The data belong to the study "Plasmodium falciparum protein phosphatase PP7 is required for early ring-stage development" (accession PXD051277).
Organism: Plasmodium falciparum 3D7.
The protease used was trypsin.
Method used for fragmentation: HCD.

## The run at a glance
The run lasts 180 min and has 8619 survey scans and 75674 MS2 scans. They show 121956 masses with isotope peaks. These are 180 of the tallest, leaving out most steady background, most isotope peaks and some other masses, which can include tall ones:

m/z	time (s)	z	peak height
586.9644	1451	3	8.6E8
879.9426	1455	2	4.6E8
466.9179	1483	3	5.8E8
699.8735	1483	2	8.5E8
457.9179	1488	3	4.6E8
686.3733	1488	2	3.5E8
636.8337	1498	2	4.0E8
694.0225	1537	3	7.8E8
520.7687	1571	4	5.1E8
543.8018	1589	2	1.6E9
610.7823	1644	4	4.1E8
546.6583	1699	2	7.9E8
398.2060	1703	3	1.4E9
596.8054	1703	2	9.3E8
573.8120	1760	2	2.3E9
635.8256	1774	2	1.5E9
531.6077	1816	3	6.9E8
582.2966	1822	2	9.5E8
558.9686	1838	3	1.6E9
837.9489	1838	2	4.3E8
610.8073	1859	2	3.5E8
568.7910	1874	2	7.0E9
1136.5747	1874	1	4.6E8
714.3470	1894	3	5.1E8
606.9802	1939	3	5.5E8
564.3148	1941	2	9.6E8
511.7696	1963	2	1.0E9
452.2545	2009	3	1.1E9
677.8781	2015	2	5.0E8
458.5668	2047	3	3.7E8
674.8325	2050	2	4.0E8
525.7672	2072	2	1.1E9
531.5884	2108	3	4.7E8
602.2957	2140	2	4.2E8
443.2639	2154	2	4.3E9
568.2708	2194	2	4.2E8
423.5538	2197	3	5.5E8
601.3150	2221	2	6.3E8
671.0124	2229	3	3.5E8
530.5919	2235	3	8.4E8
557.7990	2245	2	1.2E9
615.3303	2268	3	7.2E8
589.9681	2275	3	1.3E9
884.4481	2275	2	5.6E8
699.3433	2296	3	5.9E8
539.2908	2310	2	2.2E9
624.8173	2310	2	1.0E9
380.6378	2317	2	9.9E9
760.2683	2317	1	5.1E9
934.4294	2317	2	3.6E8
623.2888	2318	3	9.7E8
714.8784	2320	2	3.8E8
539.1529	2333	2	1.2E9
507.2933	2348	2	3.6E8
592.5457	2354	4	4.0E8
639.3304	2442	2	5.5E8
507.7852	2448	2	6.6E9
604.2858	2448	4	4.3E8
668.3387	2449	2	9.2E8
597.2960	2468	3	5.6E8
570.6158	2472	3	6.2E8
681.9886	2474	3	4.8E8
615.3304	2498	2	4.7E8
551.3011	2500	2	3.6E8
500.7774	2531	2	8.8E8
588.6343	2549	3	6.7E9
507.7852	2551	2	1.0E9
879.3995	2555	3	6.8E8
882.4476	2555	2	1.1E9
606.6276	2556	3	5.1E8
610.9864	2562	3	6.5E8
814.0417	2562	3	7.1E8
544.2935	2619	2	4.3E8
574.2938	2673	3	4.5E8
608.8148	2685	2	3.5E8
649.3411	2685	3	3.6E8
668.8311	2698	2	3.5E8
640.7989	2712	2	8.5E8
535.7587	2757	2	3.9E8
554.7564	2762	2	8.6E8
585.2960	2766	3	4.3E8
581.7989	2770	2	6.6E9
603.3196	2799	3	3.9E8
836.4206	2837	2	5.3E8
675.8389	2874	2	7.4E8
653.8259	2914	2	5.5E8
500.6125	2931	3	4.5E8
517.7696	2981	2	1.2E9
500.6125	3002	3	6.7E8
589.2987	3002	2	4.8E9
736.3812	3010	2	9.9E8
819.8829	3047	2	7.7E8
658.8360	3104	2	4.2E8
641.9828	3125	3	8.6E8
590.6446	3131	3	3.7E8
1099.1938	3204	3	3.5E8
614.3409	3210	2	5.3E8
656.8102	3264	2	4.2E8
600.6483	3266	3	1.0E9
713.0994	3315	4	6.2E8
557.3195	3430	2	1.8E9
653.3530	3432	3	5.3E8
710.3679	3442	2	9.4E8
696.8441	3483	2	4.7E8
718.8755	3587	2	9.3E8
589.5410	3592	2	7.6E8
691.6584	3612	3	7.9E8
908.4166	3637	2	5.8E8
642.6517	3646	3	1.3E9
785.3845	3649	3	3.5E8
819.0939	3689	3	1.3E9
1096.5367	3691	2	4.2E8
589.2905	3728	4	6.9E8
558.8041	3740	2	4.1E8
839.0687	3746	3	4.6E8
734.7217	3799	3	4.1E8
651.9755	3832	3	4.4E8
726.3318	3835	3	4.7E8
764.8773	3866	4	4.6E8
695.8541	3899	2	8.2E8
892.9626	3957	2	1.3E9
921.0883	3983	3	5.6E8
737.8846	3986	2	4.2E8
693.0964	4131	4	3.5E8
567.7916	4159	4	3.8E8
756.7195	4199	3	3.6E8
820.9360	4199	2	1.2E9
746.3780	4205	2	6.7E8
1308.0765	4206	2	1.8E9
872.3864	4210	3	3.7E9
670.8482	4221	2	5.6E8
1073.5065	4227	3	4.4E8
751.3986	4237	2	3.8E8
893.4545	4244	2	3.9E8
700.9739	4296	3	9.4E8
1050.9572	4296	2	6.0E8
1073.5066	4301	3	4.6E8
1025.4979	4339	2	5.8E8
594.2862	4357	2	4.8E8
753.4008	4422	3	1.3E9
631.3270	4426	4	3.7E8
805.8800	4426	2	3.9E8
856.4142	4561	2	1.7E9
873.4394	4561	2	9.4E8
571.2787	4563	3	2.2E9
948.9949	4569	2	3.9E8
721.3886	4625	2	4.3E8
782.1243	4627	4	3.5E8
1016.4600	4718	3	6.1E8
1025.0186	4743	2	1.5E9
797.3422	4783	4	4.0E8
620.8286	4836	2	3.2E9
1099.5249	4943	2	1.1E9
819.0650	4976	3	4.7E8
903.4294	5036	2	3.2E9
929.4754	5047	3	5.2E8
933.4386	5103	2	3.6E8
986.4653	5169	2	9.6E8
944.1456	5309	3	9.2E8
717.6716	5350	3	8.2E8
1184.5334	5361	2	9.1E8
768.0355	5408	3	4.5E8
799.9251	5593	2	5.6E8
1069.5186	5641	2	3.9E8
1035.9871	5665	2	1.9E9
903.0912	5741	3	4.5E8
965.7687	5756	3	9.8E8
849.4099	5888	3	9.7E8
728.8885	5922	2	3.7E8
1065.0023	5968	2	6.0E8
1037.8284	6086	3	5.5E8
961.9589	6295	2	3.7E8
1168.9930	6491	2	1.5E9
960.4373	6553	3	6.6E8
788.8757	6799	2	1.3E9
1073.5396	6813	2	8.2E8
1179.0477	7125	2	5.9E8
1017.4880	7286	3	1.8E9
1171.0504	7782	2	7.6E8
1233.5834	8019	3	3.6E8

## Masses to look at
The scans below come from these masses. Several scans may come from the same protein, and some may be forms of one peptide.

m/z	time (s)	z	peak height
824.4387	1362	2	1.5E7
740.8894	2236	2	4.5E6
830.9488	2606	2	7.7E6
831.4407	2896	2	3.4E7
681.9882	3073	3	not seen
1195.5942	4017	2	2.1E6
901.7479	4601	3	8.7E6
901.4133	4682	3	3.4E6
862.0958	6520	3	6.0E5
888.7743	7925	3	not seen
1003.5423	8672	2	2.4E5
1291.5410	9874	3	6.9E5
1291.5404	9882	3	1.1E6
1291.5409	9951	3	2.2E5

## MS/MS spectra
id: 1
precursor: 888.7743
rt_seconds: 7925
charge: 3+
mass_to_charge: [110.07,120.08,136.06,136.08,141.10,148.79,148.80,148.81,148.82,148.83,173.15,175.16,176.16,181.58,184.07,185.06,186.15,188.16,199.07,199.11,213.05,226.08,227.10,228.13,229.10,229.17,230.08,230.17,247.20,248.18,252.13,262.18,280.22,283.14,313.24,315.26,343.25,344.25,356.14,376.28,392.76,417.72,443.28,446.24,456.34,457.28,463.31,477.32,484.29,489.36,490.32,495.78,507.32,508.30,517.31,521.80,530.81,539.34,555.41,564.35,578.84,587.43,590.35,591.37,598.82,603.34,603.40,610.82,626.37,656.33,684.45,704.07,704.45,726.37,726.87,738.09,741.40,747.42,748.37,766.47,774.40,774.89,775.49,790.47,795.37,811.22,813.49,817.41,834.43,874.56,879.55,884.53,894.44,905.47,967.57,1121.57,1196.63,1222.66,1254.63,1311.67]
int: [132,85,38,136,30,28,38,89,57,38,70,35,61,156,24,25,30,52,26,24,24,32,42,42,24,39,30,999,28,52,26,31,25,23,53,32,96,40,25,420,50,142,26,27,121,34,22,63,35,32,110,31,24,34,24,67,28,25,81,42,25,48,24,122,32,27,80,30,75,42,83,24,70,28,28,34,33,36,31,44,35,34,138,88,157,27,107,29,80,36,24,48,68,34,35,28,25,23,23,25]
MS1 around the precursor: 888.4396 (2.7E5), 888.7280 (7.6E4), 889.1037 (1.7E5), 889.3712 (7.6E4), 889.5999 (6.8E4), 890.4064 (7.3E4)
Sequence: [+229.1629]-LIVEEAT[+79.9663]NDDNS[+79.9663]VVALNTK[+229.1629] isolated at M+1, probability 0.99
Source protein: Cell division cycle protein 48 homologue, putative (PF3D7_0619400, C6KT34)
Fragment ions: 230.17 -> whole tag, 315.26 -> a_1, 343.25 -> b_1, 376.28 -> y_1, 456.34 -> b_2, 477.32 -> y_2, 555.41 -> b_3, 578.84 -> y_9-H3PO4++, 591.37 -> y_3, 684.45 -> b_4, 704.45 -> y_4, 775.49 -> y_5, 813.49 -> b_5, 874.56 -> y_6, 884.53 -> b_6, 967.57 -> b_7-H3PO4, 1196.63 -> b_9-H3PO4, 1311.67 -> b_10-H3PO4

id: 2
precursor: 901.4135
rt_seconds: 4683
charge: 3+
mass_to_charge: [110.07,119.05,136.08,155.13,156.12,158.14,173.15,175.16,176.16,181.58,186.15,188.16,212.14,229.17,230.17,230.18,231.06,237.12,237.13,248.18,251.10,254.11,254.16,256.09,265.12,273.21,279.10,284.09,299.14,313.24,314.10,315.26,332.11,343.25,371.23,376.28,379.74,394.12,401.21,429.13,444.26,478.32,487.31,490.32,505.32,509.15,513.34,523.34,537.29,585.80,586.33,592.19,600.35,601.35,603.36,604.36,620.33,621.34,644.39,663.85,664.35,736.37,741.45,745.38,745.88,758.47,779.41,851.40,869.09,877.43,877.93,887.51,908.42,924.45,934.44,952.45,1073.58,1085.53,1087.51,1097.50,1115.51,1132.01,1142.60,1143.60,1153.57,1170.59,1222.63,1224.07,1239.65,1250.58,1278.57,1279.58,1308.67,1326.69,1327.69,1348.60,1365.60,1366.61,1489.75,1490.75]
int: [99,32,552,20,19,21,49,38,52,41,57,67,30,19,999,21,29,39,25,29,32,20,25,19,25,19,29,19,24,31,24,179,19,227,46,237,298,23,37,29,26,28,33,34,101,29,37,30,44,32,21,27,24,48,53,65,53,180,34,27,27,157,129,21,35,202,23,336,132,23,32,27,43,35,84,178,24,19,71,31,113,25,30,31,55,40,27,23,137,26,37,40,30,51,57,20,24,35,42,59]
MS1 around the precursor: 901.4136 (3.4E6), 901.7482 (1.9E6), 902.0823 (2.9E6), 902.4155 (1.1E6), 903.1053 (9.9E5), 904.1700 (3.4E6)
Sequence: [+229.1629]-LYDDDTYYSPS[+79.9663]GEEPREK[+229.1629], probability 0.99
Source protein: DNA 3'-5' helicase (PF3D7_0918600, Q8I2W7)
Fragment ions: 136.08 -> imm. Y, 230.17 -> whole tag, 231.06 -> int. DD, 237.12 -> int. TY-CO, 251.10 -> int. YS, 254.16 -> int. PR, 265.12 -> int. TY, 279.10 -> int. YD, 314.10 -> int. DDT-H2O, 315.26 -> a_1, 332.11 -> int. DDT, 343.25 -> b_1, 371.23 -> y_4-NH3++, 376.28 -> y_1, 379.74 -> y_4++, 394.12 -> int. YDD, 444.26 -> y_5++, 478.32 -> a_2, 487.31 -> y_2-H2O, 505.32 -> y_2, 509.15 -> int. YDDD, 537.29 -> y_7++, 620.33 -> y_9-H3PO4++, 621.34 -> b_3, 644.39 -> y_3-NH3, 663.85 -> y_10-H3PO4++, 664.35 -> y_10-H3PO4++ M+1, 736.37 -> b_4, 741.45 -> y_4-NH3, 745.38 -> y_11-H3PO4++, 745.88 -> y_11-H3PO4++ M+1, 758.47 -> y_4, 851.40 -> b_5, 877.43 -> y_13-H3PO4++, 877.93 -> y_13-H3PO4++ M+1, 887.51 -> y_5, 924.45 -> a_6, 934.44 -> b_6-H2O, 952.45 -> b_6, 1073.58 -> y_7, 1087.51 -> a_7, 1097.50 -> b_7-H2O, 1115.51 -> b_7, 1142.60 -> y_8-H3PO4, 1143.60 -> y_8-H3PO4 M+1, 1239.65 -> y_9-H3PO4, 1250.58 -> a_8, 1278.57 -> b_8, 1279.58 -> b_8 M+1, 1326.69 -> y_10-H3PO4, 1327.69 -> y_10-H3PO4 M+1, 1365.60 -> b_9, 1366.61 -> b_9 M+1, 1489.75 -> y_11-H3PO4, 1490.75 -> y_11-H3PO4 M+1

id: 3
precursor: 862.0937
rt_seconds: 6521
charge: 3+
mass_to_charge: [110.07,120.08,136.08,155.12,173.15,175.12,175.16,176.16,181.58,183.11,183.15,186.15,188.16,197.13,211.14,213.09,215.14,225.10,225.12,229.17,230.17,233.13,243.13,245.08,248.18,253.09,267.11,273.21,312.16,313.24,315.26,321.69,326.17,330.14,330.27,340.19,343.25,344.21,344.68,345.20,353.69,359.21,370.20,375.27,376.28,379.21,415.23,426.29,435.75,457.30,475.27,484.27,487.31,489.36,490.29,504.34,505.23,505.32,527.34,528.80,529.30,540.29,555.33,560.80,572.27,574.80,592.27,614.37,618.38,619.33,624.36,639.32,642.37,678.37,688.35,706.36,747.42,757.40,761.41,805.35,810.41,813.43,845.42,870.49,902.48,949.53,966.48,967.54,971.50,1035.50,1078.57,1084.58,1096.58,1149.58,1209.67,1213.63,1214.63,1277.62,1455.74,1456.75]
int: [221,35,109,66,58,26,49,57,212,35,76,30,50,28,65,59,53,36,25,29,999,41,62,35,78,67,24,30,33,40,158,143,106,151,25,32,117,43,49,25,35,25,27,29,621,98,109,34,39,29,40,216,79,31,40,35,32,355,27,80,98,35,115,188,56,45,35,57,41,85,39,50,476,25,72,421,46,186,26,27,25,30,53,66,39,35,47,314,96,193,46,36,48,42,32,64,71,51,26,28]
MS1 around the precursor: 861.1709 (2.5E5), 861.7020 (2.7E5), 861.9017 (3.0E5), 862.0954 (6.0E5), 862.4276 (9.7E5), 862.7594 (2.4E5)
Sequence: [+229.1629]-IM[+15.9949]ESPYS[+79.9663]IELEPLDHEK[+229.1629], probability 0.99
Source protein: Uncharacterized protein (PF3D7_0928300, C0H569)
Fragment ions: 110.07 -> imm. H, 136.08 -> imm. Y, 183.15 -> int. PL-CO, 211.14 -> int. PL, 215.14 -> int. IE-CO, 225.10 -> int. DH-CO, 225.12 -> int. IE-H2O, 230.17 -> whole tag, 243.13 -> int. IE, 253.09 -> int. DH, 267.11 -> int. HE, 315.26 -> a_1, 321.69 -> y_3++, 326.17 -> int. PLD, 340.19 -> int. LEP, 343.25 -> b_1, 370.20 -> y_4-H2O++, 376.28 -> y_1, 379.21 -> y_4++, 426.29 -> b_2-CH4SO, 435.75 -> y_5++, 475.27 -> y_6-H2O++, 484.27 -> y_6++, 487.31 -> y_2-H2O, 490.29 -> b_2, 505.32 -> y_2, 555.33 -> b_3-CH4SO, 592.27 -> int. PLDHE, 619.33 -> b_3, 642.37 -> y_3, 678.37 -> a_4, 688.35 -> b_4-H2O, 706.36 -> b_4, 757.40 -> y_4, 870.49 -> y_5, 902.48 -> b_6-CH4SO, 949.53 -> y_6-H2O, 966.48 -> b_6, 967.54 -> y_6, 1035.50 -> b_7-H3PO4, 1078.57 -> y_7-H2O, 1096.58 -> y_7, 1209.67 -> y_8, 1277.62 -> b_9-H3PO4

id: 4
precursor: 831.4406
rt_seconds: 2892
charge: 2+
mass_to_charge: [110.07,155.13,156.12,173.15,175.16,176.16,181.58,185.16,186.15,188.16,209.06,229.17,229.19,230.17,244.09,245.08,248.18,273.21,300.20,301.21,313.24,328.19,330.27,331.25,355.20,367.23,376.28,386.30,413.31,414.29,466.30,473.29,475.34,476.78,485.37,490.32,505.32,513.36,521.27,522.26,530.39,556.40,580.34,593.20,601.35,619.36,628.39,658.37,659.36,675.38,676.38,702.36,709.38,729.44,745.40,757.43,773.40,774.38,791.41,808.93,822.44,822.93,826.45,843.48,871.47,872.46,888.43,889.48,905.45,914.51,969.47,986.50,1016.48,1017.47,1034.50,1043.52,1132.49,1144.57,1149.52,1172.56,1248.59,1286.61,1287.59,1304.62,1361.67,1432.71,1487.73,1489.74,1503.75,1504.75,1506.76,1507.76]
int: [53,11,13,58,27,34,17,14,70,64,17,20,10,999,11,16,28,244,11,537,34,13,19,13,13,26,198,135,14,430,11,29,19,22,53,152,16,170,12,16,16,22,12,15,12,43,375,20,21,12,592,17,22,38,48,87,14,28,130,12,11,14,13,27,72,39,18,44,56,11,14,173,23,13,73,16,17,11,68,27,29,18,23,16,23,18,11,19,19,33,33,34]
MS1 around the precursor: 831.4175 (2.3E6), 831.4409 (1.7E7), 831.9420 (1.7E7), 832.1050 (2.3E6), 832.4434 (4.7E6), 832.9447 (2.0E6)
Sequence: [+229.1629]-ALVDENN[+0.9840]GENK[+229.1629], probability 0.99
Source protein: Cell division cycle protein 48 homologue, putative (PF3D7_0619400, C6KT34)
Fragment ions: 230.17 -> whole tag, 244.09 -> int. EN, 245.08 -> int. DE, 273.21 -> a_1, 301.21 -> b_1, 328.19 -> int. LVD, 376.28 -> y_1, 386.30 -> a_2, 414.29 -> b_2, 473.29 -> y_2-NH3, 485.37 -> a_3, 490.32 -> y_2, 513.36 -> b_3, 601.35 -> y_3-H2O, 619.36 -> y_3, 628.39 -> b_4, 658.37 -> y_4-H2O, 659.36 -> y_4-NH3, 676.38 -> y_4, 729.44 -> a_5, 757.43 -> b_5, 773.40 -> y_5-H2O, 774.38 -> y_5-NH3, 791.41 -> y_5, 822.44 -> parent-H2O++, 822.93 -> parent-NH3++, 843.48 -> a_6, 871.47 -> b_6, 888.43 -> y_6-NH3, 905.45 -> y_6, 969.47 -> b_7-NH3, 986.50 -> b_7, 1016.48 -> y_7-H2O, 1017.47 -> y_7-NH3, 1034.50 -> y_7, 1043.52 -> b_8, 1132.49 -> y_8-NH3, 1144.57 -> a_9, 1149.52 -> y_8, 1172.56 -> b_9, 1248.59 -> y_9, 1286.61 -> b_10, 1361.67 -> y_10

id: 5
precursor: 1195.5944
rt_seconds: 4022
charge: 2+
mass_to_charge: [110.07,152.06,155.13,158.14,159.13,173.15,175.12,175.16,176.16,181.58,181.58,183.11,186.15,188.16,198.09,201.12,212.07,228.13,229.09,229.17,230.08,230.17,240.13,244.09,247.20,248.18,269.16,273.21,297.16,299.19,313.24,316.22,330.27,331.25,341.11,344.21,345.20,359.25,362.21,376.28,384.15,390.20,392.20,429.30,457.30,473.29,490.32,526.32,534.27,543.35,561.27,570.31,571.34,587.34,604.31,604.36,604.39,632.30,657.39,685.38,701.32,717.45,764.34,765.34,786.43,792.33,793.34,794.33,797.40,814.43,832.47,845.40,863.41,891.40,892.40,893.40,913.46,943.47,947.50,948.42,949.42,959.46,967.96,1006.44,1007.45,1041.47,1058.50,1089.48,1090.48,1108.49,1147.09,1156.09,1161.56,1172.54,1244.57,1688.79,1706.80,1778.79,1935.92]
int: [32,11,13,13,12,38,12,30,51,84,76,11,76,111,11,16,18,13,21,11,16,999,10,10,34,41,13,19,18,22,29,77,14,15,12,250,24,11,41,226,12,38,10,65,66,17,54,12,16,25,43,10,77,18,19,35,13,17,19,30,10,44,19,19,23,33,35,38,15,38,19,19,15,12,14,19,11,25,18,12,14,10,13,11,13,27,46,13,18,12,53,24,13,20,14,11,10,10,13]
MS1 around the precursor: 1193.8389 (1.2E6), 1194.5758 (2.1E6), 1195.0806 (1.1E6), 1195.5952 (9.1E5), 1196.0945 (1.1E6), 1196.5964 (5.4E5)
Sequence: [+229.1629]-NLNNEEDNASLDDINNK[+229.1629], probability 0.99
Source protein: ATP-dependent Clp protease regulatory subunit ClpC (PF3D7_1406600, Q8IM28)
Fragment ions: 230.17 -> whole tag, 316.22 -> a_1, 344.21 -> b_1, 359.25 -> y_1-NH3, 376.28 -> y_1, 429.30 -> a_2, 457.30 -> b_2, 473.29 -> y_2-NH3, 490.32 -> y_2, 543.35 -> a_3, 571.34 -> b_3, 587.34 -> y_3-NH3, 604.36 -> y_3, 657.39 -> a_4, 685.38 -> b_4, 717.45 -> y_4, 786.43 -> a_5, 797.40 -> b_5-NH3, 814.43 -> b_5, 832.47 -> y_5, 943.47 -> b_6, 947.50 -> y_6, 1041.47 -> b_7-NH3, 1058.50 -> b_7, 1172.54 -> b_8, 1688.79 -> y_13-NH3

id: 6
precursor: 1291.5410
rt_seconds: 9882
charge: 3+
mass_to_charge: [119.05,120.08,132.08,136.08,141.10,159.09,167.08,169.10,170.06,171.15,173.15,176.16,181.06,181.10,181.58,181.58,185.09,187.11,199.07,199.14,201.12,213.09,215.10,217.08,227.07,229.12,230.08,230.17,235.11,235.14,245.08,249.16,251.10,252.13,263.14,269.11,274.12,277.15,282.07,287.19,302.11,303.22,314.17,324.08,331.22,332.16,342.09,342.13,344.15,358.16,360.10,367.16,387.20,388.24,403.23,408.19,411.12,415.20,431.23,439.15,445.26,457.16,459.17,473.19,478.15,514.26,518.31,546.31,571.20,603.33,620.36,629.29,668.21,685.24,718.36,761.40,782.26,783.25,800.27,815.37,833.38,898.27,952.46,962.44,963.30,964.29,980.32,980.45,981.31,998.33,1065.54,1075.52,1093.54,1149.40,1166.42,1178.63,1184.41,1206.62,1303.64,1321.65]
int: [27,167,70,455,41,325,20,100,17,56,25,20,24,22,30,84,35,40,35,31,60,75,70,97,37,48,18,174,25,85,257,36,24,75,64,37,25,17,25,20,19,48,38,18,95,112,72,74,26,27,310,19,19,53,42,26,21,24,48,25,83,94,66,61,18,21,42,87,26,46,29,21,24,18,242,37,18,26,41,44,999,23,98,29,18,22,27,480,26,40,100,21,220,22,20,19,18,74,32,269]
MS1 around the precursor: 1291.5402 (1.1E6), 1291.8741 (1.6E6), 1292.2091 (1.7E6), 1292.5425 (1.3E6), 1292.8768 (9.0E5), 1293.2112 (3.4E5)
Sequence: [+229.1629]-TGGTGDDFIIDWPDEDNNDDT[+79.9663]PAYVVDEDLYS, probability 0.85
Source protein: Cell division cycle protein 48 homologue, putative (PF3D7_0619400, C6KT34)
Fragment ions: 120.08 -> imm. F, 136.08 -> imm. Y, 141.10 -> int. PA-CO, 159.09 -> imm. W, 169.10 -> int. PA, 171.15 -> int. VV-CO, 185.09 -> int. PD-CO, 187.11 -> int. VD-CO, 199.14 -> int. VV, 201.12 -> int. ID-CO, 213.09 -> int. PD, 215.10 -> int. VD, 217.08 -> int. DE-CO, 227.07 -> int. DE-H2O, 229.12 -> int. ID, 230.08 -> int. DN, 230.17 -> whole tag, 235.11 -> int. AY, 235.14 -> int. YV-CO, 245.08 -> int. DE, 249.16 -> int. LY-CO, 251.10 -> y_2-H2O, 263.14 -> int. YV, 269.11 -> y_2, 274.12 -> int. DW-CO, 277.15 -> int. LY, 302.11 -> int. DW, 303.22 -> a_1, 314.17 -> int. VVD, 331.22 -> b_1, 332.16 -> int. PAY, 342.09 -> int. DED-H2O, 342.13 -> int. PDE, 344.15 -> int. VDE, 358.16 -> int. EDL, 360.10 -> int. DED, 388.24 -> b_2, 415.20 -> int. IDW, 431.23 -> int. PAYV, 445.26 -> b_3, 457.16 -> int. PDED, 459.17 -> int. VDED, 473.19 -> int. DEDL, 518.31 -> a_4, 546.31 -> b_4, 571.20 -> int. PDEDN, 603.33 -> b_5, 685.24 -> int. PDEDNN, 718.36 -> b_6, 815.37 -> b_7-H2O, 833.38 -> b_7, 952.46 -> a_8, 962.44 -> b_8-H2O, 980.45 -> b_8, 1065.54 -> a_9, 1075.52 -> b_9-H2O, 1093.54 -> b_9, 1178.63 -> a_10, 1206.62 -> b_10, 1303.64 -> b_11-H2O, 1321.65 -> b_11

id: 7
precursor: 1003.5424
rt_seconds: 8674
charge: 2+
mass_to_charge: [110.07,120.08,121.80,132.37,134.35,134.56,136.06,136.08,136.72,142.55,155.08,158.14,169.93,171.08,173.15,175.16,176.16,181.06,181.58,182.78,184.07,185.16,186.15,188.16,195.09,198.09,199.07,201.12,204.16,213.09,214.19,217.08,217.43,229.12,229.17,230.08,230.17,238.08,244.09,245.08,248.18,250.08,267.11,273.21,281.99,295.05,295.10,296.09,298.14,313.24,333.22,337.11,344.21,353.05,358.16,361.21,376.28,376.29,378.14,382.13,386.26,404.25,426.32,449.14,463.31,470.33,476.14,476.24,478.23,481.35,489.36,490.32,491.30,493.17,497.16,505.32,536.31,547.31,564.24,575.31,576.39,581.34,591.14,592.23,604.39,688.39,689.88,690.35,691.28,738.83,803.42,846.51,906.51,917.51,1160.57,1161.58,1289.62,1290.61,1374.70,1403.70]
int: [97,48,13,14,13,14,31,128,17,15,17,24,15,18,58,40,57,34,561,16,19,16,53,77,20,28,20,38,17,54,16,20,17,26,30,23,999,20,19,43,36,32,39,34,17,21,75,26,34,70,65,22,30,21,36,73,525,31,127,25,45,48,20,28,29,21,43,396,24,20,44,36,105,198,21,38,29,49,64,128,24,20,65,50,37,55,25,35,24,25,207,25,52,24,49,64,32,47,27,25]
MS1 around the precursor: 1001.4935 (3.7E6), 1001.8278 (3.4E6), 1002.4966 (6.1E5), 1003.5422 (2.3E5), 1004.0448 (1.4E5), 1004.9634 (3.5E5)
Sequence: [+229.1629]-MDVIDLEDEIIDK[+229.1629], probability 0.99
Source protein: Cell division cycle protein 48 homologue, putative (PF3D7_0619400, C6KT34)
Fragment ions: 230.17 -> whole tag, 333.22 -> a_1, 358.16 -> int. DLE, 361.21 -> b_1, 376.28 -> y_1, 476.24 -> b_2, 491.30 -> y_2, 547.31 -> a_3, 575.31 -> b_3, 604.39 -> y_3, 688.39 -> b_4, 803.42 -> b_5, 846.51 -> y_5, 1160.57 -> b_8, 1161.58 -> b_8 M+1, 1289.62 -> b_9, 1290.61 -> b_9 M+1

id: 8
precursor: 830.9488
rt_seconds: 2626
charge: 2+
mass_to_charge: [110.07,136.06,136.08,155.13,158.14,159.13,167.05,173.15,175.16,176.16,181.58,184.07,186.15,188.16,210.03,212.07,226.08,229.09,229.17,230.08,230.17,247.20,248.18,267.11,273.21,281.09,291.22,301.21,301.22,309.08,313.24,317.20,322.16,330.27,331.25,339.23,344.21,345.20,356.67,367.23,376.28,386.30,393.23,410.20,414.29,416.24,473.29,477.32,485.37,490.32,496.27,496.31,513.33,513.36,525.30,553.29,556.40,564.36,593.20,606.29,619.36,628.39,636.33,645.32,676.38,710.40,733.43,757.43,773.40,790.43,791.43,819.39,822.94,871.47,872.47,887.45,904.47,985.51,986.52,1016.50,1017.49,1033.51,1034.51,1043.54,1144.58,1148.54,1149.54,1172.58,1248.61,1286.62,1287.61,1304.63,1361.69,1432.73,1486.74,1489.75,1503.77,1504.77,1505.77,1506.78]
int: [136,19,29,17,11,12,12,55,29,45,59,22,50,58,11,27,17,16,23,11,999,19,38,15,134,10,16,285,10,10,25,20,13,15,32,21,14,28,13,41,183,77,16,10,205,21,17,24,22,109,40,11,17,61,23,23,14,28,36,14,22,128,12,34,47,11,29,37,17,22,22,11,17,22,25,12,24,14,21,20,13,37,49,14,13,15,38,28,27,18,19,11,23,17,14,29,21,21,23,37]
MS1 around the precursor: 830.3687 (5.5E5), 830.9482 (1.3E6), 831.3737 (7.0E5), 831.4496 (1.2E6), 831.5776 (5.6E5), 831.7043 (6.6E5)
Against scan 4, the neutral mass is about 0.98 Da lighter. Shared peaks include scan 4's b_3, b_4, b_5, b_6, y_1, y_2, y_3 and y_4. Moved by the same mass: that scan's b_7 to 985.51, y_5 to 790.43, y_6 to 904.47, y_7 to 1033.51, y_8 to 1148.54.
Sequence: [+229.1629]-ALVDENNGENK[+229.1629], probability 0.99
Source protein: Cell division cycle protein 48 homologue, putative (PF3D7_0619400, C6KT34)
Fragment ions: 230.17 -> whole tag, 273.21 -> a_1, 301.21 -> b_1, 376.28 -> y_1, 386.30 -> a_2, 414.29 -> b_2, 473.29 -> y_2-NH3, 485.37 -> a_3, 490.32 -> y_2, 513.36 -> b_3, 619.36 -> y_3, 628.39 -> b_4, 676.38 -> y_4, 757.43 -> b_5, 773.40 -> y_5-NH3, 790.43 -> y_5, 791.43 -> y_5 M+1, 871.47 -> b_6, 887.45 -> y_6-NH3, 904.47 -> y_6, 985.51 -> b_7, 1033.51 -> y_7, 1148.54 -> y_8

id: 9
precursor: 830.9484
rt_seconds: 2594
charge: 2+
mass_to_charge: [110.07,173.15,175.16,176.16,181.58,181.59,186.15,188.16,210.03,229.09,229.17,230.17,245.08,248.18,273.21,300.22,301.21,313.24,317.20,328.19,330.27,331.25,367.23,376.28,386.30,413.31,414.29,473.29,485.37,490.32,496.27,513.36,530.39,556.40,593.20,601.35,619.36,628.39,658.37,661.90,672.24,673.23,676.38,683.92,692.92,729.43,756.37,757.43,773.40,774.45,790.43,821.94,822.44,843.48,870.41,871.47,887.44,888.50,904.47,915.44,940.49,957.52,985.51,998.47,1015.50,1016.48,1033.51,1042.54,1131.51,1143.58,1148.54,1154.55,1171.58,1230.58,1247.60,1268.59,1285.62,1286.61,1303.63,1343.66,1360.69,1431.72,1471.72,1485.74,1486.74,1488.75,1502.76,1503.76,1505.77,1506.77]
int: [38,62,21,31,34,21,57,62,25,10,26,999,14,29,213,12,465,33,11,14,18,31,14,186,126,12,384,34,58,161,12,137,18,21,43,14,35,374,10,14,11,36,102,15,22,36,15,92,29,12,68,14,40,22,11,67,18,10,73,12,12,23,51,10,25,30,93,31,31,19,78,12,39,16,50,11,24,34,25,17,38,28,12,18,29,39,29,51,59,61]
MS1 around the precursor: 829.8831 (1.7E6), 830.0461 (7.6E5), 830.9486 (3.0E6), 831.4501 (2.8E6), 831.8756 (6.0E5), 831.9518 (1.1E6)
The same precursor as scan 8. Recurring here: that scan's y_1, y_2, y_3, y_4, y_5, y_6, y_7 and y_8.
Sequence: [+229.1629]-ALVDENNGENK[+229.1629], probability 0.99
Source protein: Cell division cycle protein 48 homologue, putative (PF3D7_0619400, C6KT34)
Fragment ions: 229.09 -> int. NN, 230.17 -> whole tag, 245.08 -> int. DE, 273.21 -> a_1, 301.21 -> b_1, 328.19 -> int. LVD, 376.28 -> y_1, 386.30 -> a_2, 414.29 -> b_2, 473.29 -> y_2-NH3, 485.37 -> a_3, 490.32 -> y_2, 513.36 -> b_3, 601.35 -> y_3-H2O, 619.36 -> y_3, 628.39 -> b_4, 658.37 -> y_4-H2O, 676.38 -> y_4, 729.43 -> a_5, 757.43 -> b_5, 773.40 -> y_5-NH3, 790.43 -> y_5, 821.94 -> parent-H2O++, 822.44 -> parent-NH3++, 843.48 -> a_6, 871.47 -> b_6, 887.44 -> y_6-NH3, 904.47 -> y_6, 957.52 -> a_7, 985.51 -> b_7, 1015.50 -> y_7-H2O, 1016.48 -> y_7-NH3, 1033.51 -> y_7, 1042.54 -> b_8, 1131.51 -> y_8-NH3, 1143.58 -> a_9, 1148.54 -> y_8, 1154.55 -> b_9-NH3, 1171.58 -> b_9, 1230.58 -> y_9-NH3, 1247.60 -> y_9, 1268.59 -> b_10-NH3, 1285.62 -> b_10, 1343.66 -> y_10-NH3, 1360.69 -> y_10

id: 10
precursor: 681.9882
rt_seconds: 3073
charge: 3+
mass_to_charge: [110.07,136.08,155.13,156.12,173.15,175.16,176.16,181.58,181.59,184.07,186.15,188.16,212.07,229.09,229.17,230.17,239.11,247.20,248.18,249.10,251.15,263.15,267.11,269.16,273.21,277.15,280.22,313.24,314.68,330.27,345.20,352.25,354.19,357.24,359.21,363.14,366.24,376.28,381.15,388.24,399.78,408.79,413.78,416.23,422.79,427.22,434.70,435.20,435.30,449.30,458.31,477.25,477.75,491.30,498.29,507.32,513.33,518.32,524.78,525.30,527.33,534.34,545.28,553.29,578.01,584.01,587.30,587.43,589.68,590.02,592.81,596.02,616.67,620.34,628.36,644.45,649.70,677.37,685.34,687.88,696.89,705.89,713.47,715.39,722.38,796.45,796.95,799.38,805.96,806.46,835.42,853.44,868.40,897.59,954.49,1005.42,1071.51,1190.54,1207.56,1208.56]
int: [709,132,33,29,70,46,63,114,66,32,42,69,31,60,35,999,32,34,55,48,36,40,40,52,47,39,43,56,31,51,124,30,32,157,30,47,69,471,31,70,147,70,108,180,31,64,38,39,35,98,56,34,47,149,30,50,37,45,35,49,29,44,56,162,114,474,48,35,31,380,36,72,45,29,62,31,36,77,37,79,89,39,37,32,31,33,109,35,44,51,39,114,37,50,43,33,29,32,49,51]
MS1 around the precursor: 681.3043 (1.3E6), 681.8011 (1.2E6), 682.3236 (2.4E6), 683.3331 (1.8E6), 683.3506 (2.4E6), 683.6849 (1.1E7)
Sequence: no confident match

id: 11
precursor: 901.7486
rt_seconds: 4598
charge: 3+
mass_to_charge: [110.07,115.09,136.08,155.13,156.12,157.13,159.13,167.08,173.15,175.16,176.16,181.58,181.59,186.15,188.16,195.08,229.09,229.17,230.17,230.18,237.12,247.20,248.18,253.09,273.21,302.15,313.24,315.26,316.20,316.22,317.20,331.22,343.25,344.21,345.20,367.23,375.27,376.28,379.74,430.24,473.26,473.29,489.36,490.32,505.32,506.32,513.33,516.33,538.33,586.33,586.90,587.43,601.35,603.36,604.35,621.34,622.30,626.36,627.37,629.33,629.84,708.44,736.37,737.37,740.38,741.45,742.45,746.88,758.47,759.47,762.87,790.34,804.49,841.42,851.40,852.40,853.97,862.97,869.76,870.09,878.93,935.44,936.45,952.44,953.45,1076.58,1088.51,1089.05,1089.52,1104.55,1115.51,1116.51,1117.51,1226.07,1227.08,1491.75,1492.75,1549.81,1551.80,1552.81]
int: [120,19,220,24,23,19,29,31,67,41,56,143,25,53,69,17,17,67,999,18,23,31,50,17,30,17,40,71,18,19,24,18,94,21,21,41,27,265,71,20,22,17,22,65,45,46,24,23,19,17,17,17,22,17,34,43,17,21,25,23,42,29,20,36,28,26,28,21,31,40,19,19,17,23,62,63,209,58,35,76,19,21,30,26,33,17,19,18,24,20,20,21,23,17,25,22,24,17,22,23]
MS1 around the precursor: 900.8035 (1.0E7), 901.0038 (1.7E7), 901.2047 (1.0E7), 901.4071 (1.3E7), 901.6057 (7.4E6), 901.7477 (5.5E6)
Sequence: [+229.1629]-LYDDDTYYS[+79.9663]PSGEEPREK[+229.1629] isolated at M+1, probability 0.50; [+229.1629]-LYDDDTYY[+79.9663]SPSGEEPREK[+229.1629] isolated at M+1, probability 0.45
Same sequence; the site is what is uncertain.
Source protein: DNA 3'-5' helicase (PF3D7_0918600, Q8I2W7)
Fragment ions, assuming the first: 136.08 -> imm. Y, 230.17 -> whole tag, 315.26 -> a_1, 343.25 -> b_1, 376.28 -> y_1, 379.74 -> y_4++, 505.32 -> y_2, 506.32 -> b_2, 621.34 -> b_3, 629.33 -> y_9++, 629.84 -> y_9++ M+1, 736.37 -> b_4, 737.37 -> b_4 M+1, 741.45 -> y_4-NH3, 742.45 -> y_4-NH3 M+1, 758.47 -> y_4, 759.47 -> y_4 M+1, 851.40 -> b_5, 852.40 -> b_5 M+1, 952.44 -> b_6, 953.45 -> b_6 M+1, 1115.51 -> b_7, 1116.51 -> b_7 M+1, 1117.51 -> b_7 M+2

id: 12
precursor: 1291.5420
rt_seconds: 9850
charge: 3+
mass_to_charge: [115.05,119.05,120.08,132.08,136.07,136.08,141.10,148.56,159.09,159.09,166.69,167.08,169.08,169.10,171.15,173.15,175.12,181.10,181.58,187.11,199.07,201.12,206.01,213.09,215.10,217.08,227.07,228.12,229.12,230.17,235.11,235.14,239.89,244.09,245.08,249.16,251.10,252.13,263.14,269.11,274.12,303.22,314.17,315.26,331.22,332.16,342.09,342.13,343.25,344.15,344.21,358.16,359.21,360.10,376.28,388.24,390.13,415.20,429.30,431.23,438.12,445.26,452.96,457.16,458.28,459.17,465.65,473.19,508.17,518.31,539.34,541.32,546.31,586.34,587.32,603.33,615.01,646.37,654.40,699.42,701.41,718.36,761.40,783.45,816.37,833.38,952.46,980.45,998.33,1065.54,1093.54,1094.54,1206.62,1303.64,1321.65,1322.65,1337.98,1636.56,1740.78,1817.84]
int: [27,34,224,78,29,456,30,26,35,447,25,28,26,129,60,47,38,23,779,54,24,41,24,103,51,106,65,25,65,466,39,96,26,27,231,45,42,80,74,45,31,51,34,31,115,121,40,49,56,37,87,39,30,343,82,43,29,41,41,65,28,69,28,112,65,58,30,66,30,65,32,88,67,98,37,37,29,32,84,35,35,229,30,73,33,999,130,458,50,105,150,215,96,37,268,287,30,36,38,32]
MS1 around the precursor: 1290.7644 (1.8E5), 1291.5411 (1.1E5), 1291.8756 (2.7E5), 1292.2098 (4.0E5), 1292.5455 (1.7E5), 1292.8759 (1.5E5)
The same precursor as scan 6. Recurring here: that scan's b_5, b_6, b_7, b_8, b_9, b_10, b_11 and y_2.
Sequence: [+229.1629]-TGGTGDDFIIDWPDEDNNDDT[+79.9663]PAYVVDEDLYS, probability 0.85
Source protein: Cell division cycle protein 48 homologue, putative (PF3D7_0619400, C6KT34)
Fragment ions: 120.08 -> imm. F, 136.08 -> imm. Y, 159.09 -> imm. W, 230.17 -> whole tag, 251.10 -> y_2-H2O, 269.11 -> y_2, 303.22 -> a_1, 314.17 -> int. VVD, 331.22 -> b_1, 332.16 -> int. PAY, 342.09 -> int. DED-H2O, 342.13 -> int. PDE, 344.15 -> int. VDE, 358.16 -> int. EDL, 360.10 -> int. DED, 388.24 -> b_2, 415.20 -> int. IDW, 431.23 -> int. PAYV, 445.26 -> b_3, 457.16 -> int. PDED, 459.17 -> int. VDED, 473.19 -> int. DEDL, 518.31 -> a_4, 546.31 -> b_4, 603.33 -> b_5, 718.36 -> b_6, 833.38 -> b_7, 952.46 -> a_8, 980.45 -> b_8, 1065.54 -> a_9, 1093.54 -> b_9, 1206.62 -> b_10, 1303.64 -> b_11-H2O, 1321.65 -> b_11, 1322.65 -> b_11 M+1

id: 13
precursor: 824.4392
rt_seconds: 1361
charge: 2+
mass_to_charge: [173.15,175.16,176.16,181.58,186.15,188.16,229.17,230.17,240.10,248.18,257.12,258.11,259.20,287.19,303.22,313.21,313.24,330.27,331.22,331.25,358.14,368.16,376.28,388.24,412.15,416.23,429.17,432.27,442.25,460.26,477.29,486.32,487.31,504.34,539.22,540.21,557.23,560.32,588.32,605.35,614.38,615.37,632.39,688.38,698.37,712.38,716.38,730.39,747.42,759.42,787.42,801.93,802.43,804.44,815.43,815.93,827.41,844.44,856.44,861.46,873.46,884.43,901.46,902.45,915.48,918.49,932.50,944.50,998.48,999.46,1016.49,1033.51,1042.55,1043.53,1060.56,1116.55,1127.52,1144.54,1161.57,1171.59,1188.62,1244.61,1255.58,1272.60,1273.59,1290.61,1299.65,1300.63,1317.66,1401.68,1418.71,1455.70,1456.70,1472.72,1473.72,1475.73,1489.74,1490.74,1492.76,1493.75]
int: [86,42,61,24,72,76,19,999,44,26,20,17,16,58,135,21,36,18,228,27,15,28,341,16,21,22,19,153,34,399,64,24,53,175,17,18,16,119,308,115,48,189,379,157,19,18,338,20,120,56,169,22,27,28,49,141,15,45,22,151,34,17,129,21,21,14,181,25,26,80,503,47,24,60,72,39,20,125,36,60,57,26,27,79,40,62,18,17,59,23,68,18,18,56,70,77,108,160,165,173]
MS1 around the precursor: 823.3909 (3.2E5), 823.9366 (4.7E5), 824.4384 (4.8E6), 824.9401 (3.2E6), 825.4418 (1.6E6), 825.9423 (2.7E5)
Sequence: [+229.1629]-TEQQANDQQK[+229.1629], probability 0.99
Source protein: Cell division cycle protein 48 homologue, putative (PF3D7_0619400, C6KT34)
Fragment ions: 230.17 -> whole tag, 240.10 -> int. EQ-H2O, 257.12 -> int. QQ, 258.11 -> int. EQ, 303.22 -> a_1, 331.22 -> b_1, 358.14 -> int. NDQ, 376.28 -> y_1, 429.17 -> int. QAND, 432.27 -> a_2, 442.25 -> b_2-H2O, 460.26 -> b_2, 486.32 -> y_2-H2O, 487.31 -> y_2-NH3, 504.34 -> y_2, 560.32 -> a_3, 588.32 -> b_3, 614.38 -> y_3-H2O, 615.37 -> y_3-NH3, 632.39 -> y_3, 688.38 -> a_4, 698.37 -> b_4-H2O, 716.38 -> b_4, 730.39 -> y_4-NH3, 747.42 -> y_4, 759.42 -> a_5, 787.42 -> b_5, 815.43 -> parent-H2O++, 815.93 -> parent-NH3++, 844.44 -> y_5-NH3, 861.46 -> y_5, 873.46 -> a_6, 884.43 -> b_6-NH3, 901.46 -> b_6, 915.48 -> y_6-NH3, 932.50 -> y_6, 998.48 -> b_7-H2O, 999.46 -> b_7-NH3, 1016.49 -> b_7, 1042.55 -> y_7-H2O, 1043.53 -> y_7-NH3, 1060.56 -> y_7, 1116.55 -> a_8, 1127.52 -> b_8-NH3, 1144.54 -> b_8, 1171.59 -> y_8-NH3, 1188.62 -> y_8, 1244.61 -> a_9, 1255.58 -> b_9-NH3, 1272.60 -> b_9, 1299.65 -> y_9-H2O, 1300.63 -> y_9-NH3, 1317.66 -> y_9

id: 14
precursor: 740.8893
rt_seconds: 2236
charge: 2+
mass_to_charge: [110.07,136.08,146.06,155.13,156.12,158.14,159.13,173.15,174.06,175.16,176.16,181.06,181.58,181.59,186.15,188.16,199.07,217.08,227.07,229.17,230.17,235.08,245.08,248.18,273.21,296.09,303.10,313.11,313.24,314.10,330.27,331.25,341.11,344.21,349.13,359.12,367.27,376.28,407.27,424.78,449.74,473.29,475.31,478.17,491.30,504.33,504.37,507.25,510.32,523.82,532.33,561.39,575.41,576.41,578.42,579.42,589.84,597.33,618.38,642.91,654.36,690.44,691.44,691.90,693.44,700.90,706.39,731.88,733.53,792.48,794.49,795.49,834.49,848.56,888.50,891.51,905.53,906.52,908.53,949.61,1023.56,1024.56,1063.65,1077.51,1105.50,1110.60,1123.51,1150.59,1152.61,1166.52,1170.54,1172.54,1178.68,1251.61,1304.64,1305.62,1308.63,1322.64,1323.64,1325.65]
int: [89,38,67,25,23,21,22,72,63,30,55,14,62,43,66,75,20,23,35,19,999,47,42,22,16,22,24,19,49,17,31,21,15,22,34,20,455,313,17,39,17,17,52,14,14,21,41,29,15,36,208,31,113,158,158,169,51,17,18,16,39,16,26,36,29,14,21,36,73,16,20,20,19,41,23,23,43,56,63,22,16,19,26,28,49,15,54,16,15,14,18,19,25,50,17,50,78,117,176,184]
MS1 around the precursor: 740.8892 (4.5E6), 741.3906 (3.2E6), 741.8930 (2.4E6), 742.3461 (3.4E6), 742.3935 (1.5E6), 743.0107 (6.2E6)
Sequence: [+42.0106]-MEDNTDK[+229.1629]K[+229.1629], probability 0.99
Source protein: Cell division cycle protein 48 homologue, putative (PF3D7_0619400, C6KT34)
Fragment ions: 146.06 -> a_1, 174.06 -> b_1, 230.17 -> whole tag, 303.10 -> b_2, 376.28 -> y_1, 475.31 -> y_4++, 523.82 -> y_5-NH3++, 532.33 -> y_5++, 589.84 -> y_6++, 654.36 -> y_7++, 731.88 -> parent-H2O++, 733.53 -> y_2, 848.56 -> y_3, 949.61 -> y_4, 1063.65 -> y_5, 1077.51 -> a_7, 1105.50 -> b_7, 1178.68 -> y_6

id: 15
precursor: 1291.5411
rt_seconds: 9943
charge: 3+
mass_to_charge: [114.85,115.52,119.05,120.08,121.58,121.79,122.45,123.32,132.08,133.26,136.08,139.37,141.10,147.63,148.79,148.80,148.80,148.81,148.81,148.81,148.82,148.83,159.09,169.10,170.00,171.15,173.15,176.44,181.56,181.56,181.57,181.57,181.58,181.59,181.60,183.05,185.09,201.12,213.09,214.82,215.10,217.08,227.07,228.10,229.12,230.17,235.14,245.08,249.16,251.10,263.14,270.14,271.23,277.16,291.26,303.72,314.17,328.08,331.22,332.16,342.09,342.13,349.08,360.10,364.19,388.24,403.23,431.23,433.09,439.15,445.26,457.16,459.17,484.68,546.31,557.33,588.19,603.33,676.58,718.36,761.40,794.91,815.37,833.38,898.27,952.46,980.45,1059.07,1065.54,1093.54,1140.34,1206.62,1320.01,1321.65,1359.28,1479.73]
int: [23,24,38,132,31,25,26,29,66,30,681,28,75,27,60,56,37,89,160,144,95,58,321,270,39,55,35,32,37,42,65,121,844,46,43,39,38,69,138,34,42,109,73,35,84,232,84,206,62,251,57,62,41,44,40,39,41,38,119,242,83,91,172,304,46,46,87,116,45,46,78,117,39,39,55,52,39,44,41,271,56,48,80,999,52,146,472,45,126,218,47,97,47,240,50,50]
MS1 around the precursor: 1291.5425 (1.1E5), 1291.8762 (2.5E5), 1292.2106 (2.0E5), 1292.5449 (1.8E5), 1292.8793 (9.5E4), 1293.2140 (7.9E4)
The same precursor as scan 6. A modification may sit on another residue here, which would move the fragments between the two sites. Recurring here: that scan's b_4, b_5, b_6, b_7, b_8, b_9, b_10 and b_11.
Sequence: [+229.1629]-TGGTGDDFIIDWPDEDNNDDTPAYVVDEDLYS[+79.9663], probability 0.65; [+229.1629]-TGGTGDDFIIDWPDEDNNDDT[+79.9663]PAYVVDEDLYS, probability 0.25
Same sequence; the site is what is uncertain.
Source protein: Cell division cycle protein 48 homologue, putative (PF3D7_0619400, C6KT34)
Fragment ions, assuming the first: 120.08 -> imm. F, 136.08 -> imm. Y, 141.10 -> int. PA-CO, 159.09 -> imm. W, 169.10 -> int. PA, 185.09 -> int. PD-CO, 201.12 -> int. ID-CO, 213.09 -> int. PD, 215.10 -> int. VD, 217.08 -> int. DT, 227.07 -> int. DE-H2O, 229.12 -> int. ID, 230.17 -> whole tag, 235.14 -> int. YV-CO, 245.08 -> int. DE, 249.16 -> int. LY-CO, 251.10 -> y_2-H3PO4, 263.14 -> int. YV, 270.14 -> int. TPA, 277.16 -> int. LY, 314.17 -> int. VVD, 331.22 -> b_1, 332.16 -> int. PAY, 342.09 -> int. DED-H2O, 342.13 -> int. PDE, 349.08 -> y_2, 360.10 -> int. DED, 364.19 -> y_3-H3PO4, 388.24 -> b_2, 431.23 -> int. PAYV, 445.26 -> b_3, 457.16 -> int. PDED, 459.17 -> int. VDED, 546.31 -> b_4, 603.33 -> b_5, 718.36 -> b_6, 815.37 -> b_7-H2O, 833.38 -> b_7, 952.46 -> a_8, 980.45 -> b_8, 1065.54 -> a_9, 1093.54 -> b_9, 1206.62 -> b_10, 1321.65 -> b_11

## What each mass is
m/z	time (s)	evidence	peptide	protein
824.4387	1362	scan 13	[+229.1629]-TEQQANDQQK[+229.1629]	Cell division cycle protein 48 homologue, putative (C6KT34)
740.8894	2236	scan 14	[+42.0106]-MEDNTDK[+229.1629]K[+229.1629]	Cell division cycle protein 48 homologue, putative (C6KT34)
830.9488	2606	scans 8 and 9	[+229.1629]-ALVDENNGENK[+229.1629]	Cell division cycle protein 48 homologue, putative (C6KT34)
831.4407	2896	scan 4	[+229.1629]-ALVDENN[+0.9840]GENK[+229.1629]	Cell division cycle protein 48 homologue, putative (C6KT34)
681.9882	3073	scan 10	unknown	-
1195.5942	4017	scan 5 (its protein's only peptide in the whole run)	[+229.1629]-NLNNEEDNASLDDINNK[+229.1629]	ATP-dependent Clp protease regulatory subunit ClpC (Q8IM28) (rests on one peptide)
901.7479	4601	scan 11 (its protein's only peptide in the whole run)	[+229.1629]-LYDDDTYYS[+79.9663]PSGEEPREK[+229.1629] isolated at M+1 (site uncertain)	DNA 3'-5' helicase (Q8I2W7) (rests on one peptide)
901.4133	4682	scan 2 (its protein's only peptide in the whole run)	[+229.1629]-LYDDDTYYSPS[+79.9663]GEEPREK[+229.1629]	DNA 3'-5' helicase (Q8I2W7) (rests on one peptide)
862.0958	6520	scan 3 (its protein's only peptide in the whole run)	[+229.1629]-IM[+15.9949]ESPYS[+79.9663]IELEPLDHEK[+229.1629]	Uncharacterized protein (C0H569) (rests on one peptide)
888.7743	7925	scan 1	[+229.1629]-LIVEEAT[+79.9663]NDDNS[+79.9663]VVALNTK[+229.1629] isolated at M+1	Cell division cycle protein 48 homologue, putative (C6KT34)
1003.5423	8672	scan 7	[+229.1629]-MDVIDLEDEIIDK[+229.1629]	Cell division cycle protein 48 homologue, putative (C6KT34)
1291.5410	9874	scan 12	[+229.1629]-TGGTGDDFIIDWPDEDNNDDT[+79.9663]PAYVVDEDLYS	Cell division cycle protein 48 homologue, putative (C6KT34)
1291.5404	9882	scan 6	[+229.1629]-TGGTGDDFIIDWPDEDNNDDT[+79.9663]PAYVVDEDLYS	Cell division cycle protein 48 homologue, putative (C6KT34)
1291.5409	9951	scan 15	[+229.1629]-TGGTGDDFIIDWPDEDNNDDTPAYVVDEDLYS[+79.9663] (site uncertain)	Cell division cycle protein 48 homologue, putative (C6KT34)

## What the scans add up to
- Scans 1, 4, 6, 7, 8, 9, 12, 13, 14 and 15: 6 peptides of Cell division cycle protein 48 homologue, putative (PF3D7_0619400, C6KT34). These scans cover residues 1-19, 29-47, 430-442, 739-748 and 797-828 of its 828 residues.